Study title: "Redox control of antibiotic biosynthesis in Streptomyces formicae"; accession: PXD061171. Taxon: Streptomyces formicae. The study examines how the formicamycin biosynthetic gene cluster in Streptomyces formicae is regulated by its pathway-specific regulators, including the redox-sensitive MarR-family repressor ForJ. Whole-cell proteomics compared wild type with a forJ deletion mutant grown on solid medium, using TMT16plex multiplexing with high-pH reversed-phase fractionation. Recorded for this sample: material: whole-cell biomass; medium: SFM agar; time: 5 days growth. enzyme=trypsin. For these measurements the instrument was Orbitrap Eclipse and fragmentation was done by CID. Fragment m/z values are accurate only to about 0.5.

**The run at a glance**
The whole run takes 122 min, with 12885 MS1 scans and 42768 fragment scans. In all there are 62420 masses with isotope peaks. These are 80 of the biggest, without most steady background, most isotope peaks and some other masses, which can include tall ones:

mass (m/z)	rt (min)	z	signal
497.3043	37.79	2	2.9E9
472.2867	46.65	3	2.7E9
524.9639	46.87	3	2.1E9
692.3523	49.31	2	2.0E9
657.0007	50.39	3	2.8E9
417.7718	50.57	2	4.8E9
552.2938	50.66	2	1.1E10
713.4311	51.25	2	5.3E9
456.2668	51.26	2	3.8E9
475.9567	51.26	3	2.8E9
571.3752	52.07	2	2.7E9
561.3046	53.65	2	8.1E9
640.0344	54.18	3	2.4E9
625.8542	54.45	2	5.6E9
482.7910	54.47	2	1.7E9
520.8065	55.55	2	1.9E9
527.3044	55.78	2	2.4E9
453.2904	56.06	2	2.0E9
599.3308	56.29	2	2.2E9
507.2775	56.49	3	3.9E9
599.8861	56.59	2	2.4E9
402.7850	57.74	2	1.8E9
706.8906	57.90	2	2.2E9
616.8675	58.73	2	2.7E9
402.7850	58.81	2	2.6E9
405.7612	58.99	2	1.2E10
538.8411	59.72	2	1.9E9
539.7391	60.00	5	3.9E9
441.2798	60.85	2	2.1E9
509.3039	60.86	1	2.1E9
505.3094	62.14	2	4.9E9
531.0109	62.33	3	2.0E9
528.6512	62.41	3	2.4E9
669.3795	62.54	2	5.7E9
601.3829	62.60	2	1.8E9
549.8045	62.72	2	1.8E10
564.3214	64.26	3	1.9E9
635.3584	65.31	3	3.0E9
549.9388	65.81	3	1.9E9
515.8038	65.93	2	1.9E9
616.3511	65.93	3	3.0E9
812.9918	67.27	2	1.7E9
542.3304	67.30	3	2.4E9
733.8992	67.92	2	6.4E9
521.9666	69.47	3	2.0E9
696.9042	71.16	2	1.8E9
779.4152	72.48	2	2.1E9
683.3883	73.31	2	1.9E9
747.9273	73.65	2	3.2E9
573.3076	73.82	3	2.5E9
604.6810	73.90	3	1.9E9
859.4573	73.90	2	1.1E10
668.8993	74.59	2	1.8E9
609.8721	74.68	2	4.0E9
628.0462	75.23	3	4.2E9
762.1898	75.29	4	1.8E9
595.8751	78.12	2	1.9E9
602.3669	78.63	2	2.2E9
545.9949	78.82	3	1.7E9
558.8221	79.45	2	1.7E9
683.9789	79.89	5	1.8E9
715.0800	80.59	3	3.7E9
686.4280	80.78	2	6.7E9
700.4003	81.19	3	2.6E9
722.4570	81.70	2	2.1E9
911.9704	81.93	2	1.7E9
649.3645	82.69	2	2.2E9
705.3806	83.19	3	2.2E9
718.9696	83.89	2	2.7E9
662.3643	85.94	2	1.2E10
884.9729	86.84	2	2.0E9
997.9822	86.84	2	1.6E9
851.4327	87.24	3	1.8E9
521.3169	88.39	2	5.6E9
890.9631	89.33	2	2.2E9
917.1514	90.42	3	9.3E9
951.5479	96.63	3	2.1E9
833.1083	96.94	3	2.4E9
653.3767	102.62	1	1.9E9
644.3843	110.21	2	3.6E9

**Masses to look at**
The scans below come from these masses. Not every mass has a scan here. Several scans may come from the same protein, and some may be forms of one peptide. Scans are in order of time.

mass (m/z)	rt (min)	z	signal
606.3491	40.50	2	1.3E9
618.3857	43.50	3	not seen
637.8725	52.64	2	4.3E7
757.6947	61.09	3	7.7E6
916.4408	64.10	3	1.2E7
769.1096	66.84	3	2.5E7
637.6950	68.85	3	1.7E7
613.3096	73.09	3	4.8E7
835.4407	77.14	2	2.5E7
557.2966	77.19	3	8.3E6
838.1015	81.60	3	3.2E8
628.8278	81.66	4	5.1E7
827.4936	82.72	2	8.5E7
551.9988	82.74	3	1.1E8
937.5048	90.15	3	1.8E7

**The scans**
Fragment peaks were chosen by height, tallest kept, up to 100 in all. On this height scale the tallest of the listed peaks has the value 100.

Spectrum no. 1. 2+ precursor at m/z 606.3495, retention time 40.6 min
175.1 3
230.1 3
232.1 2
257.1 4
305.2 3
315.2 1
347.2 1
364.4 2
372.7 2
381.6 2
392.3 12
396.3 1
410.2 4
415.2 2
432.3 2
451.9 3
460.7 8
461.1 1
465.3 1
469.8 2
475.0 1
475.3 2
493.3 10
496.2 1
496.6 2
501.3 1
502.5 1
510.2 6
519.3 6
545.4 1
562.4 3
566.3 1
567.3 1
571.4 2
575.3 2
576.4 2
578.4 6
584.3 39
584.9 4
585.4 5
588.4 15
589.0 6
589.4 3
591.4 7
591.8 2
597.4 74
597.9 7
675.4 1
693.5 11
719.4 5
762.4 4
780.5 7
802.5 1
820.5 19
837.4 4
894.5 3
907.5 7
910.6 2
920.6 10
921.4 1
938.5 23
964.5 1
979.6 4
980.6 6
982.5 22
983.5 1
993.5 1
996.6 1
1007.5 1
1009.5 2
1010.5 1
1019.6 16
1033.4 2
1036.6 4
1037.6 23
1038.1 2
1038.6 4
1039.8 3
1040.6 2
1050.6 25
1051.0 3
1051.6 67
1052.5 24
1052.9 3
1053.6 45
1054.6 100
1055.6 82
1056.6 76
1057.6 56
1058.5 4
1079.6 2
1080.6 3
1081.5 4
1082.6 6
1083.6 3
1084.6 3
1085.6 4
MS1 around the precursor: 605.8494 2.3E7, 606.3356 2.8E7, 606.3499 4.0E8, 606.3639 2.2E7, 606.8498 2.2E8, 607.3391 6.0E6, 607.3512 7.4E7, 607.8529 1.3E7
Assignment: [TMTpro]-STISSGTVR
Estimated confidence: near certain, 99%
Source protein: Large ribosomal subunit protein bL31 (rpmE, A0A291QGC2)
Assigned peaks: 175.1 [y1], 257.1 [y2-NH3], 364.4 [a1], 392.3 [b1], 415.2 [y4-NH3], 432.3 [y4], 493.3 [b2], 519.3 [y5], 578.4 [a3], 588.4 [b3-H2O], 597.4 [precursor-H2O^2+], 693.5 [b4], 719.4 [y7], 762.4 [b5-H2O], 780.5 [b5], 820.5 [y8], 837.4 [b6], 920.6 [b7-H2O], 921.4 [b7-H2O isotope], 938.5 [b7], 1019.6 [b8-H2O], 1037.6 [b8]

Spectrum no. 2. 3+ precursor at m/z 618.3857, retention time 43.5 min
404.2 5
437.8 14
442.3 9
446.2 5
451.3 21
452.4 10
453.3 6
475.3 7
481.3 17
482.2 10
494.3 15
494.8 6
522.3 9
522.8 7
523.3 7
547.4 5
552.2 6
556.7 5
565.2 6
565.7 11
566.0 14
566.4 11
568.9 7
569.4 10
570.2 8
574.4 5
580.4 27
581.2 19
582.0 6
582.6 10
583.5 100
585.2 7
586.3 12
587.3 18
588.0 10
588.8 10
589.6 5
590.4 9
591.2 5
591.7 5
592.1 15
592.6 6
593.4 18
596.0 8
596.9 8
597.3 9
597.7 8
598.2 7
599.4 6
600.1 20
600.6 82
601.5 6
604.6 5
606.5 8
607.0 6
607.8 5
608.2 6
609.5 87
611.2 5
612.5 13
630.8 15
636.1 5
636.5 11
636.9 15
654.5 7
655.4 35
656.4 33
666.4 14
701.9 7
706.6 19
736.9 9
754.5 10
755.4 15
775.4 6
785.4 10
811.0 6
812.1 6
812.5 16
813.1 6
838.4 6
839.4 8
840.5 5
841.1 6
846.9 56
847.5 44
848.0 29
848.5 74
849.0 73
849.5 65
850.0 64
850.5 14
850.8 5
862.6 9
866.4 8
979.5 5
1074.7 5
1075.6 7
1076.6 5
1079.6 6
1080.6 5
Assignment: [TMTpro]-HK[TMTpro]LGSEAAK[TMTpro]
Estimated confidence: near certain, 99%
Source protein: Phenylalanine--tRNA ligase beta subunit (pheT, A0A291Q3X9)
Assigned peaks: 437.8 [b2^2+], 442.3 [b1], 451.3 [y1], 522.3 [y2], 593.4 [y3], 612.5 [precursor-H2O^3+], 630.8 [b6^2+], 666.4 [b7^2+], 706.6 [y8^2+], 866.4 [y6], 979.5 [y7]

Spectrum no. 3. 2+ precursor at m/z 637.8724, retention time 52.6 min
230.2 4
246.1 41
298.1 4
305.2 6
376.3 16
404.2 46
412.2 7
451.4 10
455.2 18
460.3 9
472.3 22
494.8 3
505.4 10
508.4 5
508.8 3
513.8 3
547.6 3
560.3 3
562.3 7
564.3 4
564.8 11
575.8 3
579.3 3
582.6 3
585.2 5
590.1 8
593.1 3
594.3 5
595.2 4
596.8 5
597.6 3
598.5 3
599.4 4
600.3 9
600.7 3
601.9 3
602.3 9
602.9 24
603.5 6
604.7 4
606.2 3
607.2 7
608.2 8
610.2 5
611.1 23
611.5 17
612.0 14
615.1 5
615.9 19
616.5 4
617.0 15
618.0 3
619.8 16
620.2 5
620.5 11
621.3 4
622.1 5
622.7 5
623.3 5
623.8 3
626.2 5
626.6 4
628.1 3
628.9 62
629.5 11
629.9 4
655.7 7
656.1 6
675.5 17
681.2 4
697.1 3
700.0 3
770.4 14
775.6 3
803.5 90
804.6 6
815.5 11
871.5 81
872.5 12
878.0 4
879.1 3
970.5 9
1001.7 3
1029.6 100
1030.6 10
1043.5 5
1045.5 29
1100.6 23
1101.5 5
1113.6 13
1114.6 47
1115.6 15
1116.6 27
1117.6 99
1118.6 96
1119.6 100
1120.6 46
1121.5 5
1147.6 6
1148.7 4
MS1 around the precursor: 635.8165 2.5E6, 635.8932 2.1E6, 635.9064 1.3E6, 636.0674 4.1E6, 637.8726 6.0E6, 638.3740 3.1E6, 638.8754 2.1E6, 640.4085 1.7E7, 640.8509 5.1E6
Assignment: [TMTpro]-VTGLQPEAR
Estimated confidence: near certain, 99%
Source protein: Phenylalanine--tRNA ligase beta subunit (pheT, A0A291Q3X9)
Assigned peaks: 246.1 [y2], 376.3 [a1], 404.2 [b1], 455.2 [y4-NH3], 472.3 [y4], 505.4 [b2], 562.3 [b3], 600.3 [y5], 628.9 [precursor-H2O^2+], 675.5 [b4], 770.4 [y7], 803.5 [b5], 804.6 [b5 isotope], 871.5 [y8], 872.5 [y8 isotope], 1029.6 [b7], 1030.6 [b7 isotope], 1100.6 [b8], 1101.5 [b8 isotope]

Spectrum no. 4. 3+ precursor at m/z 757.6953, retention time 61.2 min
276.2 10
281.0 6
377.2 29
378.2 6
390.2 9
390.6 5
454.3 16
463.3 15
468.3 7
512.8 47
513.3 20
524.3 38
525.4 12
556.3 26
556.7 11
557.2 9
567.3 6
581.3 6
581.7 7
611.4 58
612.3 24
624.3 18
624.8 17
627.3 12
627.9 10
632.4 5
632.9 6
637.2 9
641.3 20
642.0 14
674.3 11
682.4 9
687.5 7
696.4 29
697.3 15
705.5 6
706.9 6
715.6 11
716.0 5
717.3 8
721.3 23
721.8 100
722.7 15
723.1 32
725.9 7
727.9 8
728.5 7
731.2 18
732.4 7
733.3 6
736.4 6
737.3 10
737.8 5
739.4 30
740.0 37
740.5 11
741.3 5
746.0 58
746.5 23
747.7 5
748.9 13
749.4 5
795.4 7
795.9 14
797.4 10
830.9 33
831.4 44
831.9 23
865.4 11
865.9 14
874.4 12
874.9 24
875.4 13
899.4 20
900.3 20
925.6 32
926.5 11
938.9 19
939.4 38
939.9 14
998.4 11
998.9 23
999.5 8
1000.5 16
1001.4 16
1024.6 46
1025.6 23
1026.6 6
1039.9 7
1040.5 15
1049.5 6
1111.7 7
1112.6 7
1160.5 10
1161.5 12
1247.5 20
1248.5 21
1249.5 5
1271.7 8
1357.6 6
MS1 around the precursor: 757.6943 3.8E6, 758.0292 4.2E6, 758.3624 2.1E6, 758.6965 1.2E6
Assignment: [TMTpro]-YVETQVSC[Carbamidomethyl]TC[Carbamidomethyl]GASFTTR
Estimated confidence: near certain, 99%
Source protein: Large ribosomal subunit protein bL31 (rpmE, A0A291QGC2)
Assigned peaks: 276.2 [y2], 377.2 [y3], 378.2 [y3 isotope], 468.3 [b1], 512.8 [b6^2+], 524.3 [y4], 525.4 [y4 isotope], 567.3 [b2], 611.4 [y5], 612.3 [y5 isotope], 624.3 [y11^2+], 674.3 [y12^2+], 682.4 [y6], 696.4 [b3], 697.3 [b3 isotope], 737.8 [y13^2+], 739.4 [y7], 795.4 [b11^2+], 797.4 [b4], 831.4 [b12^2+], 865.4 [b13-H2O^2+], 874.9 [b13^2+], 899.4 [y8], 925.6 [b5], 926.5 [b5 isotope], 938.9 [b14-H2O^2+], 998.4 [b15^2+], 1000.5 [y9], 1024.6 [b6], 1025.6 [b6 isotope], 1111.7 [b7], 1160.5 [y10], 1247.5 [y11], 1271.7 [b8]

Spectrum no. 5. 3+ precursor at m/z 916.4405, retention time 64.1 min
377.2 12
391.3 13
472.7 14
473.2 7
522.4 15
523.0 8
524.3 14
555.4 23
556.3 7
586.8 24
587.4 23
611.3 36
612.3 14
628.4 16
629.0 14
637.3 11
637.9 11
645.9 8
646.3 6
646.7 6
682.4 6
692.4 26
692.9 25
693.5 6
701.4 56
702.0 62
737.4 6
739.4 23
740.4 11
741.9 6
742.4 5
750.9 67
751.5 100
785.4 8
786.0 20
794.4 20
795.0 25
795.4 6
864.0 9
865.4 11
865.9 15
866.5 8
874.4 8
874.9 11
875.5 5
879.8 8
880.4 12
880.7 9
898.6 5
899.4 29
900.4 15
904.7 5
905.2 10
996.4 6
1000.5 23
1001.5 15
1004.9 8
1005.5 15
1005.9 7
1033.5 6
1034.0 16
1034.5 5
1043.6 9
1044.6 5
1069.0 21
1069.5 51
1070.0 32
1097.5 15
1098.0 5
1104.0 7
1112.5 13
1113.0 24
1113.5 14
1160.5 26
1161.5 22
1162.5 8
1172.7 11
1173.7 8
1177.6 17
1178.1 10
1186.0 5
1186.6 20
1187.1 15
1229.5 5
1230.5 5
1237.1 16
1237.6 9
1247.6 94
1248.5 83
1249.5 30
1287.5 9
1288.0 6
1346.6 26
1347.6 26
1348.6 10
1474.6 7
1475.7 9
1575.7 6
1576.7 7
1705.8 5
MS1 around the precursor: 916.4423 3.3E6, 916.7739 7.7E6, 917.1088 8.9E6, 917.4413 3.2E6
Against scan 4, this peptide measures about 476.24 Da heavier. Recurring here: scan 4's y4, y5, y6, y7, y8, y9, y10 and y11. Moved by the same mass, divided by the ion's charge: that scan's b2 to 1043.6 (b6 here), b3 to 1172.7 (b7 here), b6^2+ to 750.9 (b10^2+ here), b11^2+ to 1034.0 (b15^2+ here), b12^2+ to 1069.5 (b16^2+ here).
Assignment: [TMTpro]-IHPEYVETQVSC[Carbamidomethyl]TC[Carbamidomethyl]GASFTTR
Estimated confidence: near certain, 99%
Source protein: Large ribosomal subunit protein bL31 (rpmE, A0A291QGC2)
Assigned peaks: 377.2 [y3], 391.3 [b4^2+], 472.7 [b5^2+], 522.4 [b6^2+], 524.3 [y4], 555.4 [b2], 556.3 [b2 isotope], 586.8 [b7^2+], 611.3 [y5], 612.3 [y5 isotope], 637.3 [b8^2+], 682.4 [y6], 701.4 [b9^2+], 739.4 [y7], 740.4 [y7 isotope], 741.9 [b10-H2O^2+], 750.9 [b10^2+], 785.4 [b11-H2O^2+], 794.4 [b11^2+], 865.4 [b12-H2O^2+], 874.9 [b12^2+], 899.4 [y8], 900.4 [y8 isotope], 1000.5 [y9], 1001.5 [y9 isotope], 1004.9 [b14^2+], 1034.0 [b15^2+], 1043.6 [b6], 1044.6 [b6 isotope], 1069.5 [b16^2+], 1097.5 [y19^2+], 1112.5 [b17^2+], 1160.5 [y10], 1161.5 [y10 isotope], 1172.7 [b7], 1173.7 [b7 isotope], 1186.0 [b18^2+], 1229.5 [y11-H2O], 1237.1 [b19^2+], 1247.6 [y11], 1248.5 [y11 isotope], 1346.6 [y12], 1347.6 [y12 isotope], 1474.6 [y13], 1575.7 [y14], 1576.7 [y14 isotope]

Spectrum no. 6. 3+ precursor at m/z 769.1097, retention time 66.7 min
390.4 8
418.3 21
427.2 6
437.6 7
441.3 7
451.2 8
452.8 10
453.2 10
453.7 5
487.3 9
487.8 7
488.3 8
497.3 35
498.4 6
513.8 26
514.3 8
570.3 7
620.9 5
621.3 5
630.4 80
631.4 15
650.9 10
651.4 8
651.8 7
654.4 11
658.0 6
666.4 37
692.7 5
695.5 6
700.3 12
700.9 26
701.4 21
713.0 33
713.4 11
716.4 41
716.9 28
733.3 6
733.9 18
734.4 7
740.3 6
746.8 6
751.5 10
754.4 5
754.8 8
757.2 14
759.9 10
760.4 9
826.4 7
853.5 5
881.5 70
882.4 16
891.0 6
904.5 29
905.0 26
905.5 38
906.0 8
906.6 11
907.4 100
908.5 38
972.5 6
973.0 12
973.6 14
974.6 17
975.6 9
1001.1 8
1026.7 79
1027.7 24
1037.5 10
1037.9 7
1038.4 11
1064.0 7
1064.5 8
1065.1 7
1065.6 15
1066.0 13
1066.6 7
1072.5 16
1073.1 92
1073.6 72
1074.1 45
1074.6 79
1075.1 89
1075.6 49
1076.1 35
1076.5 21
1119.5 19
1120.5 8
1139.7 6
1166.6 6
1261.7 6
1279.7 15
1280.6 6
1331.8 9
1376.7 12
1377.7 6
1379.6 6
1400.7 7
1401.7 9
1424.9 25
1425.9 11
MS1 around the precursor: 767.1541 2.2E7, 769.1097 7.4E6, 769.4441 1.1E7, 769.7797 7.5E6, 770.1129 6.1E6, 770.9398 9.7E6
Assignment: [TMTpro]-GYENLPSTLPK[TMTpro]PPAGR
Estimated confidence: near certain, 99%
Source protein: Phenylalanine--tRNA ligase beta subunit (pheT, A0A291Q3X9)
Assigned peaks: 497.3 [y5], 498.4 [y5 isotope], 513.8 [y7^2+ or y12^3+], 570.3 [y8^2+], 620.9 [y9^2+], 654.4 [b3], 713.0 [y11^2+], 751.5 [b4-NH3], 826.4 [y13^2+], 881.5 [b5], 882.4 [b5 isotope], 891.0 [y14^2+], 905.5 [b11^2+], 973.0 [y15^2+], 1026.7 [y7], 1027.7 [y7 isotope], 1037.9 [b14^2+], 1065.6 [b7], 1066.0 [b15^2+], 1139.7 [y8], 1166.6 [b8], 1261.7 [b9-H2O], 1279.7 [b9], 1280.6 [b9 isotope], 1376.7 [b10], 1377.7 [b10 isotope], 1424.9 [y11], 1425.9 [y11 isotope]

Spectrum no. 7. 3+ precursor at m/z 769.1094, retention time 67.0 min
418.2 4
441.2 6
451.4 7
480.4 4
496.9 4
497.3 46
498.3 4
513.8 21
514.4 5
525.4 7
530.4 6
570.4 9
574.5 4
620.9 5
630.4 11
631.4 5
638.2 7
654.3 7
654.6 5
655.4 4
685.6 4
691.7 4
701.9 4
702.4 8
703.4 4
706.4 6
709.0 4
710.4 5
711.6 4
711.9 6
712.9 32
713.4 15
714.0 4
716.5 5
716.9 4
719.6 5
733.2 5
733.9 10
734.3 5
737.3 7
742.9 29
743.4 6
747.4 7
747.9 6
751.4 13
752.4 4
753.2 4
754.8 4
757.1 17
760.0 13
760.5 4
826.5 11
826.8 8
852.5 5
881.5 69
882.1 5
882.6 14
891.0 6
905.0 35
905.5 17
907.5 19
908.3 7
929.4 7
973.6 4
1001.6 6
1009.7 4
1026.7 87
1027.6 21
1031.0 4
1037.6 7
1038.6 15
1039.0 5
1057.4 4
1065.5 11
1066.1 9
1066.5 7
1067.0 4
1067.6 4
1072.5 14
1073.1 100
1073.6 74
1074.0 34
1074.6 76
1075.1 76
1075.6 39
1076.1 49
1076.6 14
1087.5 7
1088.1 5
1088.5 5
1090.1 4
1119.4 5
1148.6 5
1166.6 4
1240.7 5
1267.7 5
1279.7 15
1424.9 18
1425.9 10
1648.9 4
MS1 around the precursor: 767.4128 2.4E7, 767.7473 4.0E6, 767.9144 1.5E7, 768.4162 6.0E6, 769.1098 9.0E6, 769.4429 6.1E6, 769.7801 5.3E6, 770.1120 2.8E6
Same precursor as scan 6 and at about the same time. The peaks in common include that scan's y5, y7, y8^2+, y9^2+, y11, y11^2+, y13^2+ and y14^2+.
Assignment: [TMTpro]-GYENLPSTLPK[TMTpro]PPAGR
Estimated confidence: near certain, 99%
Source protein: Phenylalanine--tRNA ligase beta subunit (pheT, A0A291Q3X9)
Assigned peaks: 497.3 [y5], 498.3 [y5 isotope], 513.8 [y7^2+ or y12^3+], 525.4 [b2], 570.4 [y8^2+], 620.9 [y9^2+], 654.3 [b3], 712.9 [y11^2+], 751.4 [b4-NH3], 752.4 [b4-NH3 isotope], 826.5 [y13^2+], 881.5 [b5], 891.0 [y14^2+], 905.0 [b11^2+], 1026.7 [y7], 1027.6 [y7 isotope], 1065.5 [b7], 1066.1 [b15^2+], 1148.6 [b8-H2O], 1166.6 [b8], 1279.7 [b9], 1424.9 [y11], 1425.9 [y11 isotope]

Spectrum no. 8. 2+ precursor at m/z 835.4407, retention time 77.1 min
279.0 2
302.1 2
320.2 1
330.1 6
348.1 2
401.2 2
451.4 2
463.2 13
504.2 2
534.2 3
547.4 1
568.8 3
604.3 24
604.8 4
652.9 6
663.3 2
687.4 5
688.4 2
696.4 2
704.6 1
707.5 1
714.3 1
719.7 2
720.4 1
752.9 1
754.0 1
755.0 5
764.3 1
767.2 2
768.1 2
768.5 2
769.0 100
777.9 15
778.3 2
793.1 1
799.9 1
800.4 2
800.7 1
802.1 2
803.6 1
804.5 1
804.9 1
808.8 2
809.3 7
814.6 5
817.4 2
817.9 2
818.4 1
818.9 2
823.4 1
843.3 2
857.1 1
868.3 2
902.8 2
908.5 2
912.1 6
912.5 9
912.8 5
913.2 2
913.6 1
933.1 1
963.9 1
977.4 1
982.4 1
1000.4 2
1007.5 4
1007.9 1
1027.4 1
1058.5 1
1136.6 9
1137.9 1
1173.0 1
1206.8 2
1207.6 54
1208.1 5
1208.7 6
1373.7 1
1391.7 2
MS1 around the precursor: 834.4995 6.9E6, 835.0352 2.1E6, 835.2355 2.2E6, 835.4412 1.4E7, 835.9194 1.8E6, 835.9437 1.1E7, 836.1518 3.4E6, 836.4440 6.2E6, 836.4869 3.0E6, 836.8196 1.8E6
Assignment: [TMTpro]-ALAGAGYVEAPSYP
Estimated confidence: very likely, 90%
Source protein: Phenylalanine--tRNA ligase beta subunit (pheT, A0A291Q3X9)
Assigned peaks: 463.2 [y4], 534.2 [y5], 663.3 [y6], 1007.5 [b8], 1136.6 [b9], 1207.6 [b10], 1391.7 [b12]

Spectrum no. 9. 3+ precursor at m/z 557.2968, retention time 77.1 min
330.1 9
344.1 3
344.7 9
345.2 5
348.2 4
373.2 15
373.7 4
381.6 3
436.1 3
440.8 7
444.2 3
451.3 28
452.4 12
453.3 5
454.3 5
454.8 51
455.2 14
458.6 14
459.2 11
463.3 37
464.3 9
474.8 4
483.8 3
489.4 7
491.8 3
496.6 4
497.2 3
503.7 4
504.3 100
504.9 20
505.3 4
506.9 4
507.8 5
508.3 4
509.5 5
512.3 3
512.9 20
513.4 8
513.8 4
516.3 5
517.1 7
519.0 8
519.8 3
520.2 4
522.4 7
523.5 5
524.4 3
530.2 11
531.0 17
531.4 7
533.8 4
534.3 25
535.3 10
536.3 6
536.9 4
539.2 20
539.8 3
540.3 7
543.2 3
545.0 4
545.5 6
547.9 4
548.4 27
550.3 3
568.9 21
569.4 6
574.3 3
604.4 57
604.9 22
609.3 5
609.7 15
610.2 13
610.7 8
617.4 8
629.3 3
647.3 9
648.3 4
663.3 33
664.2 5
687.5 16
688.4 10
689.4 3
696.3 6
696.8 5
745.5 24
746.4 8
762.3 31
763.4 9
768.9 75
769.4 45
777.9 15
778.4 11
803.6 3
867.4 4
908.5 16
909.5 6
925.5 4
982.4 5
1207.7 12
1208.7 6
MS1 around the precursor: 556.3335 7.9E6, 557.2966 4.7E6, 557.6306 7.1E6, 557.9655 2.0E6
Same neutral mass as scan 8, at another charge and at about the same time. Recurring here: that scan's b10, y4, y5 and y6.
Assignment: [TMTpro]-ALAGAGYVEAPSYP
Estimated confidence: very likely, 90%
Source protein: Phenylalanine--tRNA ligase beta subunit (pheT, A0A291Q3X9)
Assigned peaks: 454.8 [b7^2+], 463.3 [y4], 464.3 [y4 isotope], 489.4 [b2], 504.3 [b8^2+], 516.3 [y5-H2O], 534.3 [y5], 535.3 [y5 isotope], 568.9 [b9^2+], 604.4 [b10^2+], 617.4 [b4], 663.3 [y6], 664.2 [y6 isotope], 687.5 [b12-H2O^2+], 745.5 [b6], 746.4 [b6 isotope], 762.3 [y7], 763.4 [y7 isotope], 768.9 [b13-H2O^2+], 777.9 [b13^2+], 908.5 [b7], 909.5 [b7 isotope], 925.5 [y8], 982.4 [y9], 1207.7 [b10], 1208.7 [b10 isotope]

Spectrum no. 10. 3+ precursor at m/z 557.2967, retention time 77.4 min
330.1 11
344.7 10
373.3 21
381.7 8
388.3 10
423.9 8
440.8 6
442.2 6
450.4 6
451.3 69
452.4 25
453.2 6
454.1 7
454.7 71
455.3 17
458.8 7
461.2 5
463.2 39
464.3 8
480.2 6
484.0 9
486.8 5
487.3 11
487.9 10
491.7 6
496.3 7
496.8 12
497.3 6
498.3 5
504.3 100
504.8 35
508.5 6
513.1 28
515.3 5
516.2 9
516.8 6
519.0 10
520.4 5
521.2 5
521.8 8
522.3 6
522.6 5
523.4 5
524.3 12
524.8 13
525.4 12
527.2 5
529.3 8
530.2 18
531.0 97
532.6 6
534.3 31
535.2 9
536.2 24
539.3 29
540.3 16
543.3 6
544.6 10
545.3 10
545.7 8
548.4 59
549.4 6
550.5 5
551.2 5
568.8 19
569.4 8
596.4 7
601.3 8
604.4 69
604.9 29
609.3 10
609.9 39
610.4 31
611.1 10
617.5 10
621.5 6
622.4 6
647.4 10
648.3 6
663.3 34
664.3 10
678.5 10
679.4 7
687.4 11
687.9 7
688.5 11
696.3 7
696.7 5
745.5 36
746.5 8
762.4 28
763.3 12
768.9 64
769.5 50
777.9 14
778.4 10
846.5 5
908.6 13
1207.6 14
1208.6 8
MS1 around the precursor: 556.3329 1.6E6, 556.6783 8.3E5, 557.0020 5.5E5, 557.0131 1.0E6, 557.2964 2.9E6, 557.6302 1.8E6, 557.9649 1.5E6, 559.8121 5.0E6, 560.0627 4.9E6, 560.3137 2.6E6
Same precursor as scan 9 and at about the same time. Recurring here: that scan's b9^2+, b10, b10^2+, b13^2+, y4, y5, y6 and y7.
Assignment: [TMTpro]-ALAGAGYVEAPSYP
Estimated confidence: very likely, 90%
Source protein: Phenylalanine--tRNA ligase beta subunit (pheT, A0A291Q3X9)
Assigned peaks: 454.7 [b7^2+], 463.2 [y4], 464.3 [y4 isotope], 504.3 [b8^2+], 534.3 [y5], 535.2 [y5 isotope], 568.8 [b9^2+], 604.4 [b10^2+], 617.5 [b4], 663.3 [y6], 664.3 [y6 isotope], 687.4 [b12-H2O^2+], 688.5 [b5], 745.5 [b6], 746.5 [b6 isotope], 762.4 [y7], 763.3 [y7 isotope], 768.9 [b13-H2O^2+], 777.9 [b13^2+], 908.6 [b7], 1207.6 [b10], 1208.6 [b10 isotope]

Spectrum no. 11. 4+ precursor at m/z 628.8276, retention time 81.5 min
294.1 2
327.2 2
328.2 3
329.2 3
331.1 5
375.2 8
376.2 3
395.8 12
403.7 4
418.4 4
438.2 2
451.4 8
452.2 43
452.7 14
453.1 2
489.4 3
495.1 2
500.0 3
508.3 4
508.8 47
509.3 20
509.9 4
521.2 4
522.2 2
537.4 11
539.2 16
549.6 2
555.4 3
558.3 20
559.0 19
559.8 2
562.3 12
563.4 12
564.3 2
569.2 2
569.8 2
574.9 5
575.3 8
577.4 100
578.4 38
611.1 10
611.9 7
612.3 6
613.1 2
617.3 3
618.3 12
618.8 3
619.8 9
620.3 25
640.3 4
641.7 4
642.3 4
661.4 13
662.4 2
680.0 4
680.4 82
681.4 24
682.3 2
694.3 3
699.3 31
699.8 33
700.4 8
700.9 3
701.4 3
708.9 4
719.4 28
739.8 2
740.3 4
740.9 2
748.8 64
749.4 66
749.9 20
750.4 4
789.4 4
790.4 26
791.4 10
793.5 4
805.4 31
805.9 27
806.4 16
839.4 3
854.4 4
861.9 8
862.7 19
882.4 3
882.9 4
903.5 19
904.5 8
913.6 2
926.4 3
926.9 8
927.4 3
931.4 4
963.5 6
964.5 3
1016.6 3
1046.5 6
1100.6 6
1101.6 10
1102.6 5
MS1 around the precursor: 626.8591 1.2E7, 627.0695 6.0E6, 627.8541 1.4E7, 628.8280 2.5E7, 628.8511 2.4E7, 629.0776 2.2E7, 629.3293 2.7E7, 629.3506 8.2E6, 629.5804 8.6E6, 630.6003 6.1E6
Assignment: [TMTpro]-EAGVELIVDQGQYGPWHPGR
Estimated confidence: near certain, 99%
Source protein: Phenylalanine--tRNA ligase beta subunit (pheT, A0A291Q3X9)
Assigned peaks: 329.2 [y3], 375.2 [y6^2+], 395.8 [b5^2+], 452.2 [b6^2+], 508.8 [b7^2+], 537.4 [y14^3+], 558.3 [b8^2+], 562.3 [b3], 575.3 [y15^3+], 618.3 [y16^3+], 661.4 [b4], 662.4 [b4 isotope], 699.3 [y12^2+], 748.8 [y13^2+], 749.4 [y6], 790.4 [b5], 791.4 [b5 isotope], 805.4 [y14^2+], 806.4 [y7], 861.9 [y15^2+], 903.5 [b6], 904.5 [b6 isotope], 1016.6 [b7]

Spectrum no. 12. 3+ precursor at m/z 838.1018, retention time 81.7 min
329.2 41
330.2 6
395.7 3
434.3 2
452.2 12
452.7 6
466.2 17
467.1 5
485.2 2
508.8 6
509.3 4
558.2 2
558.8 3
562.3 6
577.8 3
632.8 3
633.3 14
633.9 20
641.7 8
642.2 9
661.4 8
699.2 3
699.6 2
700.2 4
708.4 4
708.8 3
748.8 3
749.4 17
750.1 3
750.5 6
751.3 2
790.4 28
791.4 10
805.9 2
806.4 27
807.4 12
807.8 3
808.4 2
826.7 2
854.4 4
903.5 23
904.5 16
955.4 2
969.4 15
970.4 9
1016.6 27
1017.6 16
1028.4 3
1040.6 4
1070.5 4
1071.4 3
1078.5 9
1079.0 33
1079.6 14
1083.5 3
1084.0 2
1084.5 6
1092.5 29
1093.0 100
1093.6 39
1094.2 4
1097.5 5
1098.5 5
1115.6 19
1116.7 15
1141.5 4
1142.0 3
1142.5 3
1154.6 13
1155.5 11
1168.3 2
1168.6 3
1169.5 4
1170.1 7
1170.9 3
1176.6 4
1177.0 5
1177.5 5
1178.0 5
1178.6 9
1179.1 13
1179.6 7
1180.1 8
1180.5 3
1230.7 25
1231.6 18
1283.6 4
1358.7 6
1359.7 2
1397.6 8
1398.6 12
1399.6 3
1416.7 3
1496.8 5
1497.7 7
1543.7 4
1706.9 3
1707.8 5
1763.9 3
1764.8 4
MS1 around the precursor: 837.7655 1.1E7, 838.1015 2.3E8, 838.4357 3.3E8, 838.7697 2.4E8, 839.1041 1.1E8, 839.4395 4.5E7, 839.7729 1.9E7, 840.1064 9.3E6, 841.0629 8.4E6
Same neutral mass as scan 11, at another charge and at about the same time. The peaks in common include scan 11's b4, b5, b6, b7, y3, y6, y7 and y13^2+.
Assignment: [TMTpro]-EAGVELIVDQGQYGPWHPGR
Estimated confidence: near certain, 99%
Source protein: Phenylalanine--tRNA ligase beta subunit (pheT, A0A291Q3X9)
Assigned peaks: 329.2 [y3], 434.3 [b1], 466.2 [y4], 467.1 [y4 isotope], 485.2 [y8^2+], 562.3 [b3], 577.8 [y10^2+], 642.2 [y11^2+], 661.4 [b4], 708.4 [b11^2+], 748.8 [y13^2+], 749.4 [y6], 790.4 [b5], 791.4 [b5 isotope], 806.4 [y7], 807.4 [y7 isotope], 903.5 [b6], 904.5 [b6 isotope], 969.4 [y8], 970.4 [y8 isotope], 1016.6 [b7], 1017.6 [b7 isotope], 1079.6 [y9-H2O], 1093.0 [b17^2+], 1097.5 [y9], 1115.6 [b8], 1116.7 [b8 isotope], 1154.6 [y10], 1155.5 [y10 isotope], 1230.7 [b9], 1231.6 [b9 isotope], 1358.7 [b10], 1359.7 [b10 isotope], 1397.6 [y12], 1496.8 [y13], 1543.7 [b12], 1706.9 [b13], 1763.9 [b14]

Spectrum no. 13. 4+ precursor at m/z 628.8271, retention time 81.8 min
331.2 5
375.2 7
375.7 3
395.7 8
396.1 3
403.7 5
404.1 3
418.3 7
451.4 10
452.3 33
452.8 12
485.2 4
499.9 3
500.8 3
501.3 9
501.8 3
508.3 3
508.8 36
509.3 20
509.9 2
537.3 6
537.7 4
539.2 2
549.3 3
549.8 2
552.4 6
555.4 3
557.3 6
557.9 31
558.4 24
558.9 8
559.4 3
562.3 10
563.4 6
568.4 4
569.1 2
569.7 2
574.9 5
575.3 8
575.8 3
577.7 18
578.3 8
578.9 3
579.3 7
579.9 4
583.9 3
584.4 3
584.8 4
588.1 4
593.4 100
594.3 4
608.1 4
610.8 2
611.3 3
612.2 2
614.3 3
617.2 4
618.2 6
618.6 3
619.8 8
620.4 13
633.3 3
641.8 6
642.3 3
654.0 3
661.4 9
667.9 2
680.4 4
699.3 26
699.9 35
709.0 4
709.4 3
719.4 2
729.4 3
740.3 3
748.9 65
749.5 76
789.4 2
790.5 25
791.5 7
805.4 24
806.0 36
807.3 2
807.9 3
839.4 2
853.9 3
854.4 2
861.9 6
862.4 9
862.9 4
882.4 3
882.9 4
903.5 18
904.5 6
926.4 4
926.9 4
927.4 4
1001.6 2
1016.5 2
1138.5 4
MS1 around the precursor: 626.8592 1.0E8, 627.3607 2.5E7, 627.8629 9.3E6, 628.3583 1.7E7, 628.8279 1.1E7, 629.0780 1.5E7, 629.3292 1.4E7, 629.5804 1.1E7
Same precursor as scan 11 and at about the same time. The peaks in common include that scan's b6, b6^2+, b7, b7^2+, b8^2+, y6, y13^2+ and y14^2+.
Assignment: [TMTpro]-EAGVELIVDQGQYGPWHPGR
Estimated confidence: near certain, 99%
Source protein: Phenylalanine--tRNA ligase beta subunit (pheT, A0A291Q3X9)
Assigned peaks: 452.3 [b6^2+], 508.8 [b7^2+], 558.4 [b8^2+], 562.3 [b3], 577.7 [y10^2+], 661.4 [b4], 699.3 [y12^2+ or b11-H2O^2+], 748.9 [y13^2+], 749.5 [y6], 790.5 [b5], 791.5 [b5 isotope], 805.4 [y14^2+], 862.4 [y15^2+], 903.5 [b6], 904.5 [b6 isotope], 1016.5 [b7]

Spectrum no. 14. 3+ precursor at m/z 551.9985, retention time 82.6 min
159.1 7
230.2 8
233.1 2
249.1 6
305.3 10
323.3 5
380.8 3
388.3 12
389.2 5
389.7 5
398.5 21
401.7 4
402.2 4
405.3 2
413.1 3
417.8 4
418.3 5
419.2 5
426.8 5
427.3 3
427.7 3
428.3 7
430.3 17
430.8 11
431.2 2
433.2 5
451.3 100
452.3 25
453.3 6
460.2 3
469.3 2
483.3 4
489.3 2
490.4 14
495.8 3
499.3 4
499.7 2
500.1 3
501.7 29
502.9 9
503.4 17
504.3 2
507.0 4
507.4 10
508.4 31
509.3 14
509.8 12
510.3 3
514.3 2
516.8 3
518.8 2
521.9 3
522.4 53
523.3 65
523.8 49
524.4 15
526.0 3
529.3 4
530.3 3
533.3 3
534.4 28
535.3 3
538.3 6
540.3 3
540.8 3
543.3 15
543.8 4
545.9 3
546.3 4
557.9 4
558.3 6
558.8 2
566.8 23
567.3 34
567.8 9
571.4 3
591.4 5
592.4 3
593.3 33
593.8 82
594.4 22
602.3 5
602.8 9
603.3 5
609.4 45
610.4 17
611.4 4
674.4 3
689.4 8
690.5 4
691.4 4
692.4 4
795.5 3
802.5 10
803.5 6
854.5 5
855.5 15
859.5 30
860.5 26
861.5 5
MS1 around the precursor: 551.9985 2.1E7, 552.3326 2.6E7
Assignment: [TMTpro]-IAAELGWSAK[TMTpro]
Estimated confidence: near certain, 99%
Source protein: UDP-glucose 4-epimerase (KY5_3152, A0A291Q8P1)
Assigned peaks: 159.1 [immonium W], 305.3 [y3^2+], 398.5 [y4^2+], 418.3 [b1], 430.3 [b6^2+], 451.3 [y1], 452.3 [y1 isotope], 489.3 [b2], 522.4 [y2], 523.3 [b7^2+], 566.8 [b8^2+], 593.3 [b9-H2O^2+], 602.8 [b9^2+], 609.4 [y3], 610.4 [y3 isotope], 689.4 [b4], 690.5 [b4 isotope], 795.5 [y4], 802.5 [b5], 803.5 [b5 isotope], 859.5 [b6]

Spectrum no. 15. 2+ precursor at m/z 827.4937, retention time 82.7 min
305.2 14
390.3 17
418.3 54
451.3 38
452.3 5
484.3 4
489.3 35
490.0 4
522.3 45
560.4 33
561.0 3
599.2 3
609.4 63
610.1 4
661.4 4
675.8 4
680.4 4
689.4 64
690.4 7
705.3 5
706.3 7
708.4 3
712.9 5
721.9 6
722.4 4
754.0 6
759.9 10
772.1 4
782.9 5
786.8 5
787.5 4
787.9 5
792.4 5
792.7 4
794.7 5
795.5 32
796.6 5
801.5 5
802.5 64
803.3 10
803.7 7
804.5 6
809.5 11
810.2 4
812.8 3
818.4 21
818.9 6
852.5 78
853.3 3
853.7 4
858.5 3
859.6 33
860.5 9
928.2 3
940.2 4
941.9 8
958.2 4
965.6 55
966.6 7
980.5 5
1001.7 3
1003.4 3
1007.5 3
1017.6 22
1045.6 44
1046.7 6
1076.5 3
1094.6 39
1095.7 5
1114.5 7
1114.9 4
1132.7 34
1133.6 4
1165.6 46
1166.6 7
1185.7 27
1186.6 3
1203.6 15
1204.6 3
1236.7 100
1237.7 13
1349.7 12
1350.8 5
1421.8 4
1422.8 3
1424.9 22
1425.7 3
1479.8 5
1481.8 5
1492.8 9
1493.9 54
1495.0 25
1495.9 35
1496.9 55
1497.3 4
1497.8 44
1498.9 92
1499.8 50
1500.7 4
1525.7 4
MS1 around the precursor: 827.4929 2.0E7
The same neutral mass as scan 14, in a different charge state and at about the same time. Shared peaks include that scan's b2, b4, b5, b6, y1, y2, y3 and y4.
Assignment: [TMTpro]-IAAELGWSAK[TMTpro]
Estimated confidence: near certain, 99%
Source protein: UDP-glucose 4-epimerase (KY5_3152, A0A291Q8P1)
Assigned peaks: 390.3 [a1], 418.3 [b1], 451.3 [y1], 452.3 [y1 isotope], 489.3 [b2], 522.3 [y2], 560.4 [b3], 609.4 [y3], 661.4 [a4], 689.4 [b4], 690.4 [b4 isotope], 795.5 [y4], 796.6 [y4 isotope], 802.5 [b5], 818.4 [precursor-H2O^2+], 852.5 [y5], 853.3 [y5 isotope], 859.6 [b6], 860.5 [b6 isotope], 965.6 [y6], 966.6 [y6 isotope], 1017.6 [a7], 1045.6 [b7], 1046.7 [b7 isotope], 1094.6 [y7], 1095.7 [y7 isotope], 1132.7 [b8], 1133.6 [b8 isotope], 1165.6 [y8], 1166.6 [y8 isotope], 1185.7 [b9-H2O], 1186.6 [b9-H2O isotope], 1203.6 [b9], 1204.6 [b9 isotope], 1236.7 [y9], 1237.7 [y9 isotope]

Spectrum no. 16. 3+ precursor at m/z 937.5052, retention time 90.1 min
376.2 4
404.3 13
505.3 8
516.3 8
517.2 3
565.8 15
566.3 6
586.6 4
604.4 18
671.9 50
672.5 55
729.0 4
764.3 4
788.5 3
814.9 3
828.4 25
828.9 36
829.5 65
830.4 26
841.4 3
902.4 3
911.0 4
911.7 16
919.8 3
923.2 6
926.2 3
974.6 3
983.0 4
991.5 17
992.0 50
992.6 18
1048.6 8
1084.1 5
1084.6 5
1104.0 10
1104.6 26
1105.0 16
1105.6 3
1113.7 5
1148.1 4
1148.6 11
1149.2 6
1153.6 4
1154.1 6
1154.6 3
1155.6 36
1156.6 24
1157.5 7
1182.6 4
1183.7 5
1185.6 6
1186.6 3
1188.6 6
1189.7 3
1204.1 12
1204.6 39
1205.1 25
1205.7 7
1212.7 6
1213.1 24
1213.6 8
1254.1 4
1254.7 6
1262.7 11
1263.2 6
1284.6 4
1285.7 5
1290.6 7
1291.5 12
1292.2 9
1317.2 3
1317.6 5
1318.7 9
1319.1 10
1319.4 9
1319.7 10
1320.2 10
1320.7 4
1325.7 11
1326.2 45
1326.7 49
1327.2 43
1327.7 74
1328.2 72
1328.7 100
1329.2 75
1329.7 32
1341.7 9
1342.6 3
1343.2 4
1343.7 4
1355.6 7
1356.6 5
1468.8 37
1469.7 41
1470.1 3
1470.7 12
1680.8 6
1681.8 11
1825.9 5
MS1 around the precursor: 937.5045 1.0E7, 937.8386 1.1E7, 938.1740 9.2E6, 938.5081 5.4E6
Assignment: [TMTpro]-VTVPSWRPDLAEPNDLAEEVIR
Estimated confidence: near certain, 99%
Source protein: Phenylalanine--tRNA ligase beta subunit (pheT, A0A291Q3X9)
Assigned peaks: 404.3 [b1], 505.3 [b2], 516.3 [y4], 517.2 [y4 isotope], 565.8 [b7^2+], 604.4 [b3], 671.9 [b9^2+], 788.5 [b5], 828.9 [b12^2+], 829.5 [y7], 830.4 [y7 isotope], 974.6 [b6], 991.5 [b15^2+], 1104.6 [y19^2+], 1113.7 [b7-NH3], 1148.1 [b18^2+], 1153.6 [y20^2+], 1155.6 [y10], 1156.6 [y10 isotope], 1204.6 [y21^2+], 1213.1 [b19^2+], 1284.6 [y11], 1319.1 [b21^2+], 1325.7 [b9-NH3], 1355.6 [y12], 1356.6 [y12 isotope], 1468.8 [y13], 1469.7 [y13 isotope], 1680.8 [y15]

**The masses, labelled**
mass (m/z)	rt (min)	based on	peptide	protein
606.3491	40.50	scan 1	[TMTpro]-STISSGTVR	rpmE
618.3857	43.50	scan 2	[TMTpro]-HK[TMTpro]LGSEAAK[TMTpro]	pheT
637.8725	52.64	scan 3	[TMTpro]-VTGLQPEAR	pheT
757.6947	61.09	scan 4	[TMTpro]-YVETQVSC[Carbamidomethyl]TC[Carbamidomethyl]GASFTTR	rpmE
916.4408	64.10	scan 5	[TMTpro]-IHPEYVETQVSC[Carbamidomethyl]TC[Carbamidomethyl]GASFTTR	rpmE
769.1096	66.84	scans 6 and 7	[TMTpro]-GYENLPSTLPK[TMTpro]PPAGR	pheT
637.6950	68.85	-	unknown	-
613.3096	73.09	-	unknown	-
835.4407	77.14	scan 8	[TMTpro]-ALAGAGYVEAPSYP	pheT
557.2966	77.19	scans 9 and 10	[TMTpro]-ALAGAGYVEAPSYP	pheT
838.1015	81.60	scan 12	[TMTpro]-EAGVELIVDQGQYGPWHPGR	pheT
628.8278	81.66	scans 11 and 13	[TMTpro]-EAGVELIVDQGQYGPWHPGR	pheT
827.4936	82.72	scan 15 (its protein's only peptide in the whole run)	[TMTpro]-IAAELGWSAK[TMTpro]	UDP-glucose 4-epimerase (A0A291Q8P1) (rests on one peptide)
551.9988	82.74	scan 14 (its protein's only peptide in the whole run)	[TMTpro]-IAAELGWSAK[TMTpro]	UDP-glucose 4-epimerase (A0A291Q8P1) (rests on one peptide)
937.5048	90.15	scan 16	[TMTpro]-VTVPSWRPDLAEPNDLAEEVIR	pheT

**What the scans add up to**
- Scans 1, 4 and 5: 3 peptides of Large ribosomal subunit protein bL31 (rpmE, A0A291QGC2). These scans cover residues 5-34 of its 73 residues.
- Scans 2, 3, 6, 7, 8, 9, 10, 11, 12, 13 and 16: 6 peptides of Phenylalanine--tRNA ligase beta subunit (pheT, A0A291Q3X9). These scans cover residues 230-238, 365-373, 458-479, 482-497, 512-525 and 664-683 of its 837 residues.